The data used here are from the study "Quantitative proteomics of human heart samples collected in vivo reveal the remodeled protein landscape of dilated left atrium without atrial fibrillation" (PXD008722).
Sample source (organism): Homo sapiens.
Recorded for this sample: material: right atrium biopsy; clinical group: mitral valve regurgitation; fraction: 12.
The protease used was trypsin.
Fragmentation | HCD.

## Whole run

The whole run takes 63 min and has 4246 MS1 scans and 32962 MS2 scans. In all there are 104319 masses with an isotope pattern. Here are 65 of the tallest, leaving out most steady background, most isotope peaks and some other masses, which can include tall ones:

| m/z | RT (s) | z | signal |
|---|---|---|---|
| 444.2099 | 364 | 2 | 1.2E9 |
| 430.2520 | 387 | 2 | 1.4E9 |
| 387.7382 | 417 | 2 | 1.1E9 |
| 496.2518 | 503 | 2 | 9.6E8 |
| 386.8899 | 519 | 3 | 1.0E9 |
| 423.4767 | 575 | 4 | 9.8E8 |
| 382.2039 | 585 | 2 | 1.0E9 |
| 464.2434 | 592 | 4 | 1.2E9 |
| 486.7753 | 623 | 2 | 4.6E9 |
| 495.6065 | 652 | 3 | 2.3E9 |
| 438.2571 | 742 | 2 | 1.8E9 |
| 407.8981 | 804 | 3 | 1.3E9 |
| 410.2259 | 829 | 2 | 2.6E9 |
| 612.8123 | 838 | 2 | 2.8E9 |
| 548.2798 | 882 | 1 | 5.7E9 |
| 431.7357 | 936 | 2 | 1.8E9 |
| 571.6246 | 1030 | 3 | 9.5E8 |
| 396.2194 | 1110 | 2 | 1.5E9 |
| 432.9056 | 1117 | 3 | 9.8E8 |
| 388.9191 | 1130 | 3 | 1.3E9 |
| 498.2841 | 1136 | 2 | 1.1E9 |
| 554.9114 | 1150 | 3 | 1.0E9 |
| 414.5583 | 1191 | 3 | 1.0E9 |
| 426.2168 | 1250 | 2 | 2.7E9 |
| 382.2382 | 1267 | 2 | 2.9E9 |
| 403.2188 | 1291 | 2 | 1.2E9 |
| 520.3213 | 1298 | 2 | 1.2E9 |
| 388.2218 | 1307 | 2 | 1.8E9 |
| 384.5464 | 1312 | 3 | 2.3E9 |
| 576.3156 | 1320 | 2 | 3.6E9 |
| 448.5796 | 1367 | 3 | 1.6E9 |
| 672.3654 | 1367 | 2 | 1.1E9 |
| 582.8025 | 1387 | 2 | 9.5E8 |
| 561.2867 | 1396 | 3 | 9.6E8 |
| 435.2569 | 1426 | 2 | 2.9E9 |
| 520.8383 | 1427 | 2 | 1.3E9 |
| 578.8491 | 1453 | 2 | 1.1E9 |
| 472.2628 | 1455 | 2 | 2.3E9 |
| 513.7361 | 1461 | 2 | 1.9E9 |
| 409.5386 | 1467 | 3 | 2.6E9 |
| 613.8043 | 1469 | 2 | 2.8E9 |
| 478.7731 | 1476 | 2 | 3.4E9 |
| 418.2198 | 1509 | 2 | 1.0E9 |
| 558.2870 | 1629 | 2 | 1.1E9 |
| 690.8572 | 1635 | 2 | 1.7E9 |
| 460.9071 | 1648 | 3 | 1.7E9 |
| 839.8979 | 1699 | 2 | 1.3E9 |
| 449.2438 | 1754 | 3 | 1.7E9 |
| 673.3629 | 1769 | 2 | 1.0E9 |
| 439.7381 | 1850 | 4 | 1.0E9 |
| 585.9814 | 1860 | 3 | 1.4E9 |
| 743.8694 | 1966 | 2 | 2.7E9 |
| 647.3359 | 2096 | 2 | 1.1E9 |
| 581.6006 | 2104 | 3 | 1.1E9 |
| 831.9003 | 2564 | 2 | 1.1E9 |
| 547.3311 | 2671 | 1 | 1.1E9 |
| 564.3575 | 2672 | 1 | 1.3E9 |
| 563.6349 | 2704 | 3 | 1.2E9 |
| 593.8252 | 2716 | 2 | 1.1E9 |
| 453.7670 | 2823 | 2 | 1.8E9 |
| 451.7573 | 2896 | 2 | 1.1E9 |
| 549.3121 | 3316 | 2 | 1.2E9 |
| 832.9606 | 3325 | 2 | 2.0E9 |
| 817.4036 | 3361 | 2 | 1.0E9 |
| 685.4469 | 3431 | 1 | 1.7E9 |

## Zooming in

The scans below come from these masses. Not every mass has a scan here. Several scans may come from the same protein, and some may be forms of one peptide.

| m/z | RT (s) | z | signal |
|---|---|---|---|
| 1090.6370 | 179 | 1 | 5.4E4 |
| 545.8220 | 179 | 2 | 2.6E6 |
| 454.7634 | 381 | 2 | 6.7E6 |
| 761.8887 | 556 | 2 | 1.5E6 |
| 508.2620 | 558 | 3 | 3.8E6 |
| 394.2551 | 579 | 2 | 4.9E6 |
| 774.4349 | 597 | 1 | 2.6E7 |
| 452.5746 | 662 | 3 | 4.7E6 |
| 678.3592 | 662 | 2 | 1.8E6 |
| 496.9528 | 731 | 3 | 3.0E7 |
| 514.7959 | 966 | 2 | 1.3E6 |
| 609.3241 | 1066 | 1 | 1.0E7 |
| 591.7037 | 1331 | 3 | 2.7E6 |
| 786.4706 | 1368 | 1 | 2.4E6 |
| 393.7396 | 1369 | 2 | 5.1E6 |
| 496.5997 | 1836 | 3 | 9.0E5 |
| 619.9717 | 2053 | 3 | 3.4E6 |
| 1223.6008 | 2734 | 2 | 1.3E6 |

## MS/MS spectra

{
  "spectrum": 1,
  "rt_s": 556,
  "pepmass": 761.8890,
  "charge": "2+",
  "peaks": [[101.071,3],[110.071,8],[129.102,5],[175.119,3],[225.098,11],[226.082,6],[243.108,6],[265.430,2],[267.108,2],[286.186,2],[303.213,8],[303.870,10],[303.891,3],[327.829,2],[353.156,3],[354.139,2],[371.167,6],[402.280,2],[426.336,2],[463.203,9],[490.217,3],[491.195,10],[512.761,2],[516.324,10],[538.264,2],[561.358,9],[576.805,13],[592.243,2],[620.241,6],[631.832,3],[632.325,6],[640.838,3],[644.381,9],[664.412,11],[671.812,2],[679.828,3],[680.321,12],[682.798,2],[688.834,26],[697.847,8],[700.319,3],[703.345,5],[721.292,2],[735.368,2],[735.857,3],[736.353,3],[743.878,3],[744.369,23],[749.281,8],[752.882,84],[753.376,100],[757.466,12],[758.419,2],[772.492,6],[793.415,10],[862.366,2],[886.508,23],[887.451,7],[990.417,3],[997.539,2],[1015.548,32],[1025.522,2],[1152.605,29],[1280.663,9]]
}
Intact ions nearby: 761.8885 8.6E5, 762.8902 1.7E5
Top hit: QNQHEELQNVRK, 99%
Protein: Atlastin-2 (ATL2, Q8NHH9)
Assignments:
753.376: p-NH3^2+
752.882: p-H2O^2+
1015.548: y8
1152.605: y9
688.834: b11^2+
886.508: y7
576.805: y9^2+
680.321: b11-NH3^2+
757.466: y6
225.098: b2-H2O
491.195: b4-NH3
516.324: y4
644.381: y5
1280.663: y10
303.213: y2
749.281: b6-NH3
110.071: imm. H
226.082: b2-NH3
371.167: b3
632.325: y10-NH3^2+
620.241: b5-NH3
243.108: b2
129.102: y1-H2O
353.156: b3-H2O
490.217: b4-H2O
101.071: a1
640.838: y10^2+
679.828: b11-H2O^2+
990.417: b8-NH3
631.832: y10-H2O^2+
354.139: b3-NH3
997.539: y8-H2O
402.280: y3
862.366: b7-NH3
286.186: y2-NH3
267.108: int HE

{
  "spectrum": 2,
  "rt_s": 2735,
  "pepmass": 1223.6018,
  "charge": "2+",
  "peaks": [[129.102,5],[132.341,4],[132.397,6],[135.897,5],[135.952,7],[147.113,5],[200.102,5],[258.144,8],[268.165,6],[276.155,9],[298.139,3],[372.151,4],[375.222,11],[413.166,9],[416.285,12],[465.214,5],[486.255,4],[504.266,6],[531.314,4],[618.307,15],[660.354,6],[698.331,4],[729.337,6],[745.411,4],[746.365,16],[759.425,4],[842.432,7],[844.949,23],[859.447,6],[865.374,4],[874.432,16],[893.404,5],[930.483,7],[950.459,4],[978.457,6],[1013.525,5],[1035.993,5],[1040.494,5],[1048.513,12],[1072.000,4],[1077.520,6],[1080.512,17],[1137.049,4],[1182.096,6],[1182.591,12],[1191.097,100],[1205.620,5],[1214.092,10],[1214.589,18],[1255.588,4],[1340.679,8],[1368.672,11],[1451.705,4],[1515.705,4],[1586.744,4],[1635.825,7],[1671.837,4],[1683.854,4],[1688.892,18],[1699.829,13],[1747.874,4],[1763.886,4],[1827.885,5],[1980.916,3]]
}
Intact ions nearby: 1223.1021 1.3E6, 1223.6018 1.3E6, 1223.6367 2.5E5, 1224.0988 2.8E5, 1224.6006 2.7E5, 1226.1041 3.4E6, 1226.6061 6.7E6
Top hit: ATLPEADGERQSIM(+15.99)AIQNEVEK isolated at M+1, 99%
Protein: Alpha-actinin-2 (ACTN2, P35609)
Assignments:
1191.097: p-CH4SO^2+
1214.589: p-NH3^2+
1080.512: y19^2+
874.432: y15^2+
746.365: y6
618.307: y5
1699.829: b16
1048.513: y19-CH4SO^2+
375.222: y3
1368.672: b13
1214.092: p-H2O^2+
413.166: int PEAD
276.155: y2
258.144: y2-H2O
1340.679: a13
842.432: y15-CH4SO^2+
930.483: y8
1635.825: b16-CH4SO
859.447: y7
504.266: y4
729.337: y6-NH3
268.165: b3-H2O
1077.520: y9
1035.993: b19^2+
129.102: y1-H2O
1040.494: b10
1013.525: y9-CH4SO
1827.885: b17
147.113: y1
372.151: int QNE
1683.854: y15-CH4SO
1515.705: b14
1586.744: b15
486.255: y4-H2O
1763.886: b17-CH4SO
698.331: b7
1137.049: y20^2+
1671.837: a16
1072.000: y19-NH3^2+
1255.588: b12
1451.705: b14-CH4SO
298.139: int PEA

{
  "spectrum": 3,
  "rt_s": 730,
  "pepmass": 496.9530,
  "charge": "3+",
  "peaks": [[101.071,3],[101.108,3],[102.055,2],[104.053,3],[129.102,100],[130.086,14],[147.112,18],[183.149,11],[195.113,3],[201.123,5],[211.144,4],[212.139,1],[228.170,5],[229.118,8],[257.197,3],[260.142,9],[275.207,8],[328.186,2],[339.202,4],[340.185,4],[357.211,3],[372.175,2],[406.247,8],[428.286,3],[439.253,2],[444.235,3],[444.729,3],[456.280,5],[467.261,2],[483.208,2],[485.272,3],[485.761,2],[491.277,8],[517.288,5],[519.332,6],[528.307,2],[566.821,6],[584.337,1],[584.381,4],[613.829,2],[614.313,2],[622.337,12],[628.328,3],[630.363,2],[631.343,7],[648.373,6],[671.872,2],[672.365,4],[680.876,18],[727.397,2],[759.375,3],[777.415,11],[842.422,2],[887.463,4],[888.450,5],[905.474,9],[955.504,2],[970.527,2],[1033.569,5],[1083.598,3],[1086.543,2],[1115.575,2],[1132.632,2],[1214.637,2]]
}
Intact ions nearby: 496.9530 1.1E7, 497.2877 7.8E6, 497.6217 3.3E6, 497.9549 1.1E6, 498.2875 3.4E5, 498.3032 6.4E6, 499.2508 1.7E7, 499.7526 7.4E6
Top hit: unidentified

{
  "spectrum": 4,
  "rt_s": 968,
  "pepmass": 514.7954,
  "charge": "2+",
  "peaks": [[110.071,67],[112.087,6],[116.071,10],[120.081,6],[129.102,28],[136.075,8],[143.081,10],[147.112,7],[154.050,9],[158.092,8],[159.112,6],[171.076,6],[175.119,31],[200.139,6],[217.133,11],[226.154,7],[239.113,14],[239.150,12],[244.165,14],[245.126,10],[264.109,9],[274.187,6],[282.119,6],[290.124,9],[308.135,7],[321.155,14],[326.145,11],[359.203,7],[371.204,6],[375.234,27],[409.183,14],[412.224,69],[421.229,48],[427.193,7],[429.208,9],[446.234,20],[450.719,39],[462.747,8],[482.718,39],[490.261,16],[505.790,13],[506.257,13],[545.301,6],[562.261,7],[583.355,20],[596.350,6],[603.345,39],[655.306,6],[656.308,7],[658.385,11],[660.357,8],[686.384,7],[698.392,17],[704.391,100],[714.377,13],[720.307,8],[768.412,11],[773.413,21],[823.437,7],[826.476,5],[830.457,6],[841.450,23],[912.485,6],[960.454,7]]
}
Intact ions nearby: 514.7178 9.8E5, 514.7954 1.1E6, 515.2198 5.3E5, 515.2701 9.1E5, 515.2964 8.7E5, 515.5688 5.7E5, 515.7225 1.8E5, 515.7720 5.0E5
Top hit: VRDLVPSSR, 99%
Protein: Protein FAM234A (FAM234A, Q9H0X4)
Assignments:
175.119: y1
773.413: y7
583.355: b5
446.234: y4
505.790: p-H2O^2+
239.150: b2-NH3
658.385: y6
245.126: y2-NH3
429.208: y4-NH3
158.092: y1-NH3
371.204: b3
112.087: imm. R-NH3
545.301: y5
912.485: y8-NH3
Probably mixed in: STHTLDLSR, 2+, precursor 515.27. Ions: b3 326.145, y3 375.234, b4 427.193, y4 490.261, y5 603.345, b6 655.306, y6 704.391, y7 841.450

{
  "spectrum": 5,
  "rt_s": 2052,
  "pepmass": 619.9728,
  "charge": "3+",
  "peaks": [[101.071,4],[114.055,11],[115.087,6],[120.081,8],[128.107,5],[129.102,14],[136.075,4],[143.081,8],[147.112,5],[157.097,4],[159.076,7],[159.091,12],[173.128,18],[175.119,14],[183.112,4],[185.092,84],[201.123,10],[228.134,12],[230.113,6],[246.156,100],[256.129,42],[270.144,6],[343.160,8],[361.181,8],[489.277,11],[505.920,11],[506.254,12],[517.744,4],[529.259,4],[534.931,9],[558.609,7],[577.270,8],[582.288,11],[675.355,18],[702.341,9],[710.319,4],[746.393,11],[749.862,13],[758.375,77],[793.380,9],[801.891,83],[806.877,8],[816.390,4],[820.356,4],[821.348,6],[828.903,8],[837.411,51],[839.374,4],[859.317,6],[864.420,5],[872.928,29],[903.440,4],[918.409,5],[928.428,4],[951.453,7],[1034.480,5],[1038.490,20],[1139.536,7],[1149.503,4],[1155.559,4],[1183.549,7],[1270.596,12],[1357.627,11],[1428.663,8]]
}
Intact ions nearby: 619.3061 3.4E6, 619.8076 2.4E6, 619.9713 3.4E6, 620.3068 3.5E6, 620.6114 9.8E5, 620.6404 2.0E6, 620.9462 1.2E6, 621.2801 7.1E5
Top hit: (+42.01)-AAASPLRDC(+57.02)QAWKDAR, 99%
Protein: Tetratricopeptide repeat protein 38 (TTC38, Q5R3I4)
Assignments:
246.156: y2
185.092: b2
801.891: y13^2+
758.375: y12^2+
837.411: y14^2+
256.129: b3
872.928: y15^2+
675.355: y5
175.119: y1
749.862: y12-NH3^2+
228.134: a3
159.091: imm. W
489.277: y4
582.288: y15^3+
746.393: y6
114.055: b1
793.380: y13-NH3^2+
534.931: y13^3+
143.081: int AA
343.160: b4
828.903: y14-NH3^2+
806.877: b14^2+
361.181: y3
1183.549: b11
558.609: y14^3+
159.076: int AS
115.087: int AA-CO
230.113: int AAS
1034.480: y8
864.420: y15-NH3^2+
1149.503: y9
101.071: imm. Q
1155.559: a11
157.097: a2
517.744: y8^2+

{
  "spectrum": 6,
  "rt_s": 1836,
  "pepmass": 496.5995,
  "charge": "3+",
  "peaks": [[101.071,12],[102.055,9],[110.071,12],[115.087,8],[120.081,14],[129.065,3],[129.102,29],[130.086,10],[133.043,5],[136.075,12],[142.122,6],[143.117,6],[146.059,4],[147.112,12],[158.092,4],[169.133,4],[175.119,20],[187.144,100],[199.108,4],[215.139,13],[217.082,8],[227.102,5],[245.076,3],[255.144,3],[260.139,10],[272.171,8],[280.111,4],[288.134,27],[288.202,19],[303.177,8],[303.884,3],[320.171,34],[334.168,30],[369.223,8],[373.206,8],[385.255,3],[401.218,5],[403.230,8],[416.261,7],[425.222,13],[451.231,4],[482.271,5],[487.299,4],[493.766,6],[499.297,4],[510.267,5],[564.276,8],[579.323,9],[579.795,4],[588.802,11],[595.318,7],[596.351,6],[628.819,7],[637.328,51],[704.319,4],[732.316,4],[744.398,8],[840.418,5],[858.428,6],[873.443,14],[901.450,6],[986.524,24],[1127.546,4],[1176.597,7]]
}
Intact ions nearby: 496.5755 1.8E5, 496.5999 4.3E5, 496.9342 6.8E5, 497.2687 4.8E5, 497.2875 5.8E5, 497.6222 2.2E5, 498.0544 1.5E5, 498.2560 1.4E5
Top hit: TIPW(+3.99)LENRTPEK, 90%
Protein: Alpha-actinin-2 (ACTN2, P35609)
Assignments:
187.144: a2
637.328: y10^2+
129.102: y1-H2O
986.524: y8
873.443: y7
215.139: b2
425.222: y10^3+
147.112: y1
588.802: y9^2+
130.086: y1-NH3
102.055: imm. E
744.398: p^2+
373.206: y3
1176.597: y9
628.819: y10-NH3^2+
858.428: b7
493.766: y8^2+
401.218: int IPW(+3.99)
840.418: b7-H2O
579.795: y9-H2O^2+

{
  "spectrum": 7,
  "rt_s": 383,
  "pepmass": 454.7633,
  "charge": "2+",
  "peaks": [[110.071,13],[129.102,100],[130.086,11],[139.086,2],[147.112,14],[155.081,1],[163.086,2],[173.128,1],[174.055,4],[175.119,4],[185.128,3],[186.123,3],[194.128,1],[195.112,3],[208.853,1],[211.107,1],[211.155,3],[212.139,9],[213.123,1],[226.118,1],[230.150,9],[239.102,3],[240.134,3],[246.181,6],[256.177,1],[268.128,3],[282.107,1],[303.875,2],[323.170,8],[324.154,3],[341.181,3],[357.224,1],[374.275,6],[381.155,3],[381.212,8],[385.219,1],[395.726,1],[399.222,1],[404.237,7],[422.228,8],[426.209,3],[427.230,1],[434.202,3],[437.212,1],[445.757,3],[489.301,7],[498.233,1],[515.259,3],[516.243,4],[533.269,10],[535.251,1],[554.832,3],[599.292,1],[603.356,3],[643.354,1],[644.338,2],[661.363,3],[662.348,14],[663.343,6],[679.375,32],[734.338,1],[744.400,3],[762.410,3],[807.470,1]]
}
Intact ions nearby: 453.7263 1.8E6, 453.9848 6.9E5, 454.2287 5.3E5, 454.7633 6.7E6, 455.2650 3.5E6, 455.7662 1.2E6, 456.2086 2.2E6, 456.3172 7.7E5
Top hit: TKW(+3.99)DKVK, 90%
Protein: Alpha-actinin-2 (ACTN2, P35609)
Assignments:
129.102: y1-H2O
679.375: y5
662.348: y5-NH3
147.112: y1
130.086: y1-NH3
533.269: int W(+3.99)DKV
212.139: b2-H2O
230.150: b2
323.170: b5-H2O^2+
404.237: y6^2+
489.301: y4
663.343: b5
246.181: y2
374.275: y3
268.128: b4^2+
445.757: p-H2O^2+
661.363: y5-H2O
434.202: int KW(+3.99)D
744.400: b6-H2O
762.410: b6
535.251: b4
395.726: y6-NH3^2+
807.470: y6
213.123: b2-NH3

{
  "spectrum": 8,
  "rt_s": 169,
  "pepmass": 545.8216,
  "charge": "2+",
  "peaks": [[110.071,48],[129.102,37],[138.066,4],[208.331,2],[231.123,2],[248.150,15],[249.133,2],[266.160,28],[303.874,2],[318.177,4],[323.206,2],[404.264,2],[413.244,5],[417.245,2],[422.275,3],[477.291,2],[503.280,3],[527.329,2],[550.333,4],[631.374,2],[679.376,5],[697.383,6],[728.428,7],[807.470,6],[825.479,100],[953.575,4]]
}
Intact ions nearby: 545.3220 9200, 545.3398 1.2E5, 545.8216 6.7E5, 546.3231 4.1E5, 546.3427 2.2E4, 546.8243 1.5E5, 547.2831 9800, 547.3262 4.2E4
Top hit: HKPPKVQEK, 99%
Protein: Alpha-actinin-2 (ACTN2, P35609) (or a close relative)
Assignments:
825.479: y7
110.071: imm. H
129.102: y1-H2O
266.160: b2
248.150: b2-H2O
728.428: y6
807.470: y7-H2O
413.244: y7^2+
679.376: int PPKVQE
550.333: int PPKVQ
953.575: y8
503.280: y4
422.275: int PPKV
323.206: int KPP
249.133: b2-NH3
477.291: y8^2+
631.374: y5

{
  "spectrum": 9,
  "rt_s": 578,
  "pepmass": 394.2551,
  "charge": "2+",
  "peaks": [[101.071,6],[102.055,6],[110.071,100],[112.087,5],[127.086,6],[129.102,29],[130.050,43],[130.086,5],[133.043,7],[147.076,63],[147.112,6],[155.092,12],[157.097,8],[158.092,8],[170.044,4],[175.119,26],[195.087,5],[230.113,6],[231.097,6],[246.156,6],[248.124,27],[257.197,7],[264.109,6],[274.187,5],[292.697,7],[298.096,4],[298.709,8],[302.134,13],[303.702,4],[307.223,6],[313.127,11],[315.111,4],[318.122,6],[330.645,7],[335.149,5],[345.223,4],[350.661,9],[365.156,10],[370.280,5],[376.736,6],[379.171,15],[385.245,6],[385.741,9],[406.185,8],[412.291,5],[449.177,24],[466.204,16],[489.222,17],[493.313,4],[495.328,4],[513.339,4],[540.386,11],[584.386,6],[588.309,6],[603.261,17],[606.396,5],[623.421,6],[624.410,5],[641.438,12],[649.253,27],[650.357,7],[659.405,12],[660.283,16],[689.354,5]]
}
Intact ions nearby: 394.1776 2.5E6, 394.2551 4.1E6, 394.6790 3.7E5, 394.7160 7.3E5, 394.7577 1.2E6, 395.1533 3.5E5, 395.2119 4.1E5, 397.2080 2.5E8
Top hit: KKLGLTQ, 98%
Protein: Solute carrier family 25 member 3 (SLC25A3, Q00325)
Assignments:
147.076: y1
130.050: y1-NH3
248.124: y2
659.405: y6
641.438: b6
540.386: b5
385.741: p-NH3^2+
257.197: b2
101.071: imm. Q
623.421: b6-H2O
231.097: y2-NH3
385.245: int LGLT
230.113: y2-H2O
370.280: b3
624.410: b6-NH3
412.291: int KLGL

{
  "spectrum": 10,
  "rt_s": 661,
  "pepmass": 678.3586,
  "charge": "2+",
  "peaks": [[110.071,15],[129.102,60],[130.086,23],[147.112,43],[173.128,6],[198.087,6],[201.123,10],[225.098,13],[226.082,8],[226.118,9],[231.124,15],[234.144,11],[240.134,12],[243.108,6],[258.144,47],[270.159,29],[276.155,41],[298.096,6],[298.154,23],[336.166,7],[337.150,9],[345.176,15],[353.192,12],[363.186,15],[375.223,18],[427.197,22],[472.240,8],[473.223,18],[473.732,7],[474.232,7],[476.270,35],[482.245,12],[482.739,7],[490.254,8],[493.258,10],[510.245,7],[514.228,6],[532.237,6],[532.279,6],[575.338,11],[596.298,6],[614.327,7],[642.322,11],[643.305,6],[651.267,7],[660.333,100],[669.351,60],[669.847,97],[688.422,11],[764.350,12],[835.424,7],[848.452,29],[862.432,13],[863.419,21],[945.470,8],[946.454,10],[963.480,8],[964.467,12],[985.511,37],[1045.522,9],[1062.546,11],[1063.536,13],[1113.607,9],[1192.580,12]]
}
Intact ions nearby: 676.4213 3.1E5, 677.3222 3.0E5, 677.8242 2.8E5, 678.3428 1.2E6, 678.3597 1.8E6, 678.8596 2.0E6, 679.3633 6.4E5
Top hit: QNKHC(+57.02)LVTVEK, 99%
Protein: Vitamin K-dependent protein S (PROS1, P07225)
Assignments:
669.847: p-NH3^2+
129.102: y1-H2O
669.351: p-H2O^2+
258.144: y2-H2O
147.112: y1
276.155: y2
985.511: y8
476.270: y4
848.452: y7
130.086: y1-NH3
863.419: b7-NH3
375.223: y3
110.071: imm. H
862.432: b7-H2O
1063.536: b9-NH3
225.098: b2-H2O
482.245: b8-H2O^2+
1192.580: b10-NH3
764.350: b6-NH3
353.192: b3-H2O
964.467: b8-NH3
688.422: y6
575.338: y5
1062.546: b9-H2O
201.123: int VT
493.258: y8^2+
1113.607: y9
963.480: b8-H2O
490.254: b4-H2O
226.082: b2-NH3
510.245: int HC(+57.02)LV
482.739: b8-NH3^2+
651.267: b5-NH3
614.327: y10^2+
173.128: int VT-CO
298.096: int HC(+57.02)
596.298: b10-H2O^2+
243.108: b2

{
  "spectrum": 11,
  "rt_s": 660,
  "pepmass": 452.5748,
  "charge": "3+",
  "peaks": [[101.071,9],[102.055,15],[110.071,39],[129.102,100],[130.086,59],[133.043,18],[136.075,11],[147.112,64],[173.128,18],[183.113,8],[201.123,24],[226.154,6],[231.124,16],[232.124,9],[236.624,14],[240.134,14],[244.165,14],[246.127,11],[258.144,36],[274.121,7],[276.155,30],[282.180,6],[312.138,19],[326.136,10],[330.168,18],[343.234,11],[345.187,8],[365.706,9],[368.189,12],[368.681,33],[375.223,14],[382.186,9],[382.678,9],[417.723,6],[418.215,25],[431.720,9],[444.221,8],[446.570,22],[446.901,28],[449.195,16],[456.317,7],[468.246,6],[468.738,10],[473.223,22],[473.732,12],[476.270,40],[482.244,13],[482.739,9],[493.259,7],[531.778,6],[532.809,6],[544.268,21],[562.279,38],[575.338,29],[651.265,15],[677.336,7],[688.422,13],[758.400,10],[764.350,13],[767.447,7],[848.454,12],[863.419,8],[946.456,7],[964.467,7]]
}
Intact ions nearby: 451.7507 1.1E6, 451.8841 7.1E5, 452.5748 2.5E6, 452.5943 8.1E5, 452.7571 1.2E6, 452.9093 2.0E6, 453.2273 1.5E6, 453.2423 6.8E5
Same neutral mass as scan 10, in a different charge state and at about the same time. The peaks in common include that scan's y1, y2, y3, y4, y5, y6, y7 and y8^2+.
Top hit: QNKHC(+57.02)LVTVEK, 99%
Protein: Vitamin K-dependent protein S (PROS1, P07225)
Assignments:
129.102: y1-H2O
147.112: y1
130.086: y1-NH3
476.270: y4
110.071: imm. H
258.144: y2-H2O
276.155: y2
575.338: y5
446.901: p-NH3^3+
201.123: int VT
446.570: p-H2O^3+
330.168: int TVE
173.128: int VT-CO
133.043: imm. C(cam)
102.055: imm. E
651.265: b5-NH3
375.223: y3
688.422: y6
764.350: b6-NH3
482.244: b8-H2O^2+
848.454: y7
246.127: int C(+57.02)L-CO
326.136: b5-NH3^2+
482.739: b8-NH3^2+
101.071: a1
431.720: b7-H2O^2+
382.186: b6-H2O^2+
382.678: b6-NH3^2+
183.113: int VT-H2O
863.419: b7-NH3
274.121: int C(+57.02)L
493.259: y8^2+
964.467: b8-NH3
531.778: b9-H2O^2+

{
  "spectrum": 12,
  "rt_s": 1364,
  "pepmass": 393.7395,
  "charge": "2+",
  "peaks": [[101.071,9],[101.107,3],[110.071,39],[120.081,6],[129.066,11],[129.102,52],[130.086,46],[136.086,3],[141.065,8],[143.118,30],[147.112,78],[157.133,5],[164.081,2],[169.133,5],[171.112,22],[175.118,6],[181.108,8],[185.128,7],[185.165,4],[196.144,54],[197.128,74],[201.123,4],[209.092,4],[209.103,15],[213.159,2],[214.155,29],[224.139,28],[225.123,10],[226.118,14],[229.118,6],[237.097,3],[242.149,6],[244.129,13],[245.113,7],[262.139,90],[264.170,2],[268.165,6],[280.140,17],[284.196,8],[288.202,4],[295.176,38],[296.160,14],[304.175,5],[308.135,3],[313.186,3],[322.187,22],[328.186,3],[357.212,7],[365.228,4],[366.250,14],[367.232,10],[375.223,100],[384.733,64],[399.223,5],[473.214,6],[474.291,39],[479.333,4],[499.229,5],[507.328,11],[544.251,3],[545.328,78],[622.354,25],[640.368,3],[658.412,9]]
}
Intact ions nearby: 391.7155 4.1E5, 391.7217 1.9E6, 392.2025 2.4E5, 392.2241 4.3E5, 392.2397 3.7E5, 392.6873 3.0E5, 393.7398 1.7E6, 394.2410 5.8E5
Top hit: QLAVLDK, 99%
Protein: Vitamin K-dependent protein S (PROS1, P07225)
Assignments:
375.223: y3
262.139: y2
545.328: y5
147.112: y1
384.733: p-H2O^2+
129.102: y1-H2O
130.086: y1-NH3
474.291: y4
295.176: b3-H2O
143.118: int AV-CO
214.155: a2
224.139: b2-H2O
622.354: b6-H2O
171.112: int AV
296.160: b3-NH3
244.129: y2-H2O
507.328: b5-H2O
225.123: b2-NH3
101.071: a1
658.412: y6
284.196: int LAV
185.128: int LA
245.113: y2-NH3
357.212: y3-H2O
229.118: int LD
242.149: b2
157.133: int LA-CO
399.223: int AVLD
201.123: int LD-CO
185.165: int VL-CO
313.186: b3
328.186: int VLD
101.107: imm. K
640.368: b6
213.159: int VL

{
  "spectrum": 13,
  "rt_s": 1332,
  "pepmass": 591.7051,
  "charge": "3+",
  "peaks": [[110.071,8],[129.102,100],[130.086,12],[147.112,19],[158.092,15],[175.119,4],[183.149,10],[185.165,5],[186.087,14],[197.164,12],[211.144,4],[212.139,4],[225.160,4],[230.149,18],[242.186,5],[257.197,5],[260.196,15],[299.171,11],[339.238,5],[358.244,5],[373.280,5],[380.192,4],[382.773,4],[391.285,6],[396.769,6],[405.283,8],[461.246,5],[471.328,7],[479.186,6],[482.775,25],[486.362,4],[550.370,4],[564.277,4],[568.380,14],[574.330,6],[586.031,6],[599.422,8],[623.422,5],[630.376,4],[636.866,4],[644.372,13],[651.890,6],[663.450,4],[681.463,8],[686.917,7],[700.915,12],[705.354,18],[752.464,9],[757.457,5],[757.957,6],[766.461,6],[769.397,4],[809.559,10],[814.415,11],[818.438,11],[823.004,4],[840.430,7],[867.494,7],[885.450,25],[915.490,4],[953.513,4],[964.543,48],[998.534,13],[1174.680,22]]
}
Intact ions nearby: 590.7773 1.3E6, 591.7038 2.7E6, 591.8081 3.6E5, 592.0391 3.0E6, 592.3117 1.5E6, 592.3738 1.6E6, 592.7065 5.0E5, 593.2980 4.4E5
Top hit: KITKKPIPDEHLILK, 99%
Protein: Protein transport protein Sec31A (SEC31A, O94979)
Assignments:
129.102: y1-H2O
964.543: y8
482.775: y8^2+
1174.680: y10
147.112: y1
705.354: int PDEHLI
230.149: int TK
260.196: y2
644.372: b11^2+
700.915: b12^2+
130.086: y1-NH3
183.149: int PI-CO
809.559: b7
752.464: y6
110.071: imm. H
599.422: b5
405.283: b7^2+
867.494: y7
471.328: b4
586.031: p-NH3^3+
651.890: y11^2+
757.957: b13^2+ isotope
396.769: b7-NH3^2+
479.186: int PDEH
766.461: y13^2+
358.244: int TKK
257.197: int KK
242.186: b2
757.457: b13^2+
339.238: int KPI
373.280: y3
623.422: y5
823.004: y14^2+
380.192: int EHL
486.362: y4
211.144: int PI
212.139: int TK-H2O
225.160: b2-NH3

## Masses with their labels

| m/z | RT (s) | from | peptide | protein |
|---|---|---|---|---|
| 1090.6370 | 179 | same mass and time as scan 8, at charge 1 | HKPPKVQEK | ACTN2 (or a close relative) |
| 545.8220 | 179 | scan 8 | HKPPKVQEK | ACTN2 (or a close relative) |
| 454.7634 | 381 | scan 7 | TKW(+3.99)DKVK | ACTN2 |
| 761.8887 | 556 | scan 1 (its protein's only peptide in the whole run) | QNQHEELQNVRK | ATL2 (rests on one peptide) |
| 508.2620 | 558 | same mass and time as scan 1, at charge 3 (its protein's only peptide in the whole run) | QNQHEELQNVRK | ATL2 (rests on one peptide) |
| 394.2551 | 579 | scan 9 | KKLGLTQ | SLC25A3 |
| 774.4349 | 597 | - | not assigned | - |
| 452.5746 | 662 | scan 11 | QNKHC(+57.02)LVTVEK | PROS1 |
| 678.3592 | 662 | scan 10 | QNKHC(+57.02)LVTVEK | PROS1 |
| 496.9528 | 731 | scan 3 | not assigned | - |
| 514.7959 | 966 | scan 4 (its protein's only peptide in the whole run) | VRDLVPSSR | FAM234A (rests on one peptide) |
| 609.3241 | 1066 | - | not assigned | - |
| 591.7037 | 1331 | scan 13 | KITKKPIPDEHLILK | SEC31A |
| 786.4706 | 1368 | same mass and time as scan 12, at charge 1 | QLAVLDK | PROS1 |
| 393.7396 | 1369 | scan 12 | QLAVLDK | PROS1 |
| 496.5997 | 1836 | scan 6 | TIPW(+3.99)LENRTPEK | ACTN2 |
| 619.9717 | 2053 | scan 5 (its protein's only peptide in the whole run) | (+42.01)-AAASPLRDC(+57.02)QAWKDAR | TTC38 (rests on one peptide) |
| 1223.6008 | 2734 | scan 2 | ATLPEADGERQSIM(+15.99)AIQNEVEK isolated at M+1 | ACTN2 |

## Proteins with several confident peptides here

- Scans 2, 6, 7 and 8: 4 peptides of Alpha-actinin-2 (ACTN2, P35609). These scans cover residues 300-311, 330-338, 563-584 and 609-615 of its 894 residues. 1 of the peptides could also come from a close relative.
- Scans 10, 11 and 12: 2 peptides of Vitamin K-dependent protein S (PROS1, P07225). These scans cover residues 471-481 and 603-609 of its 676 residues.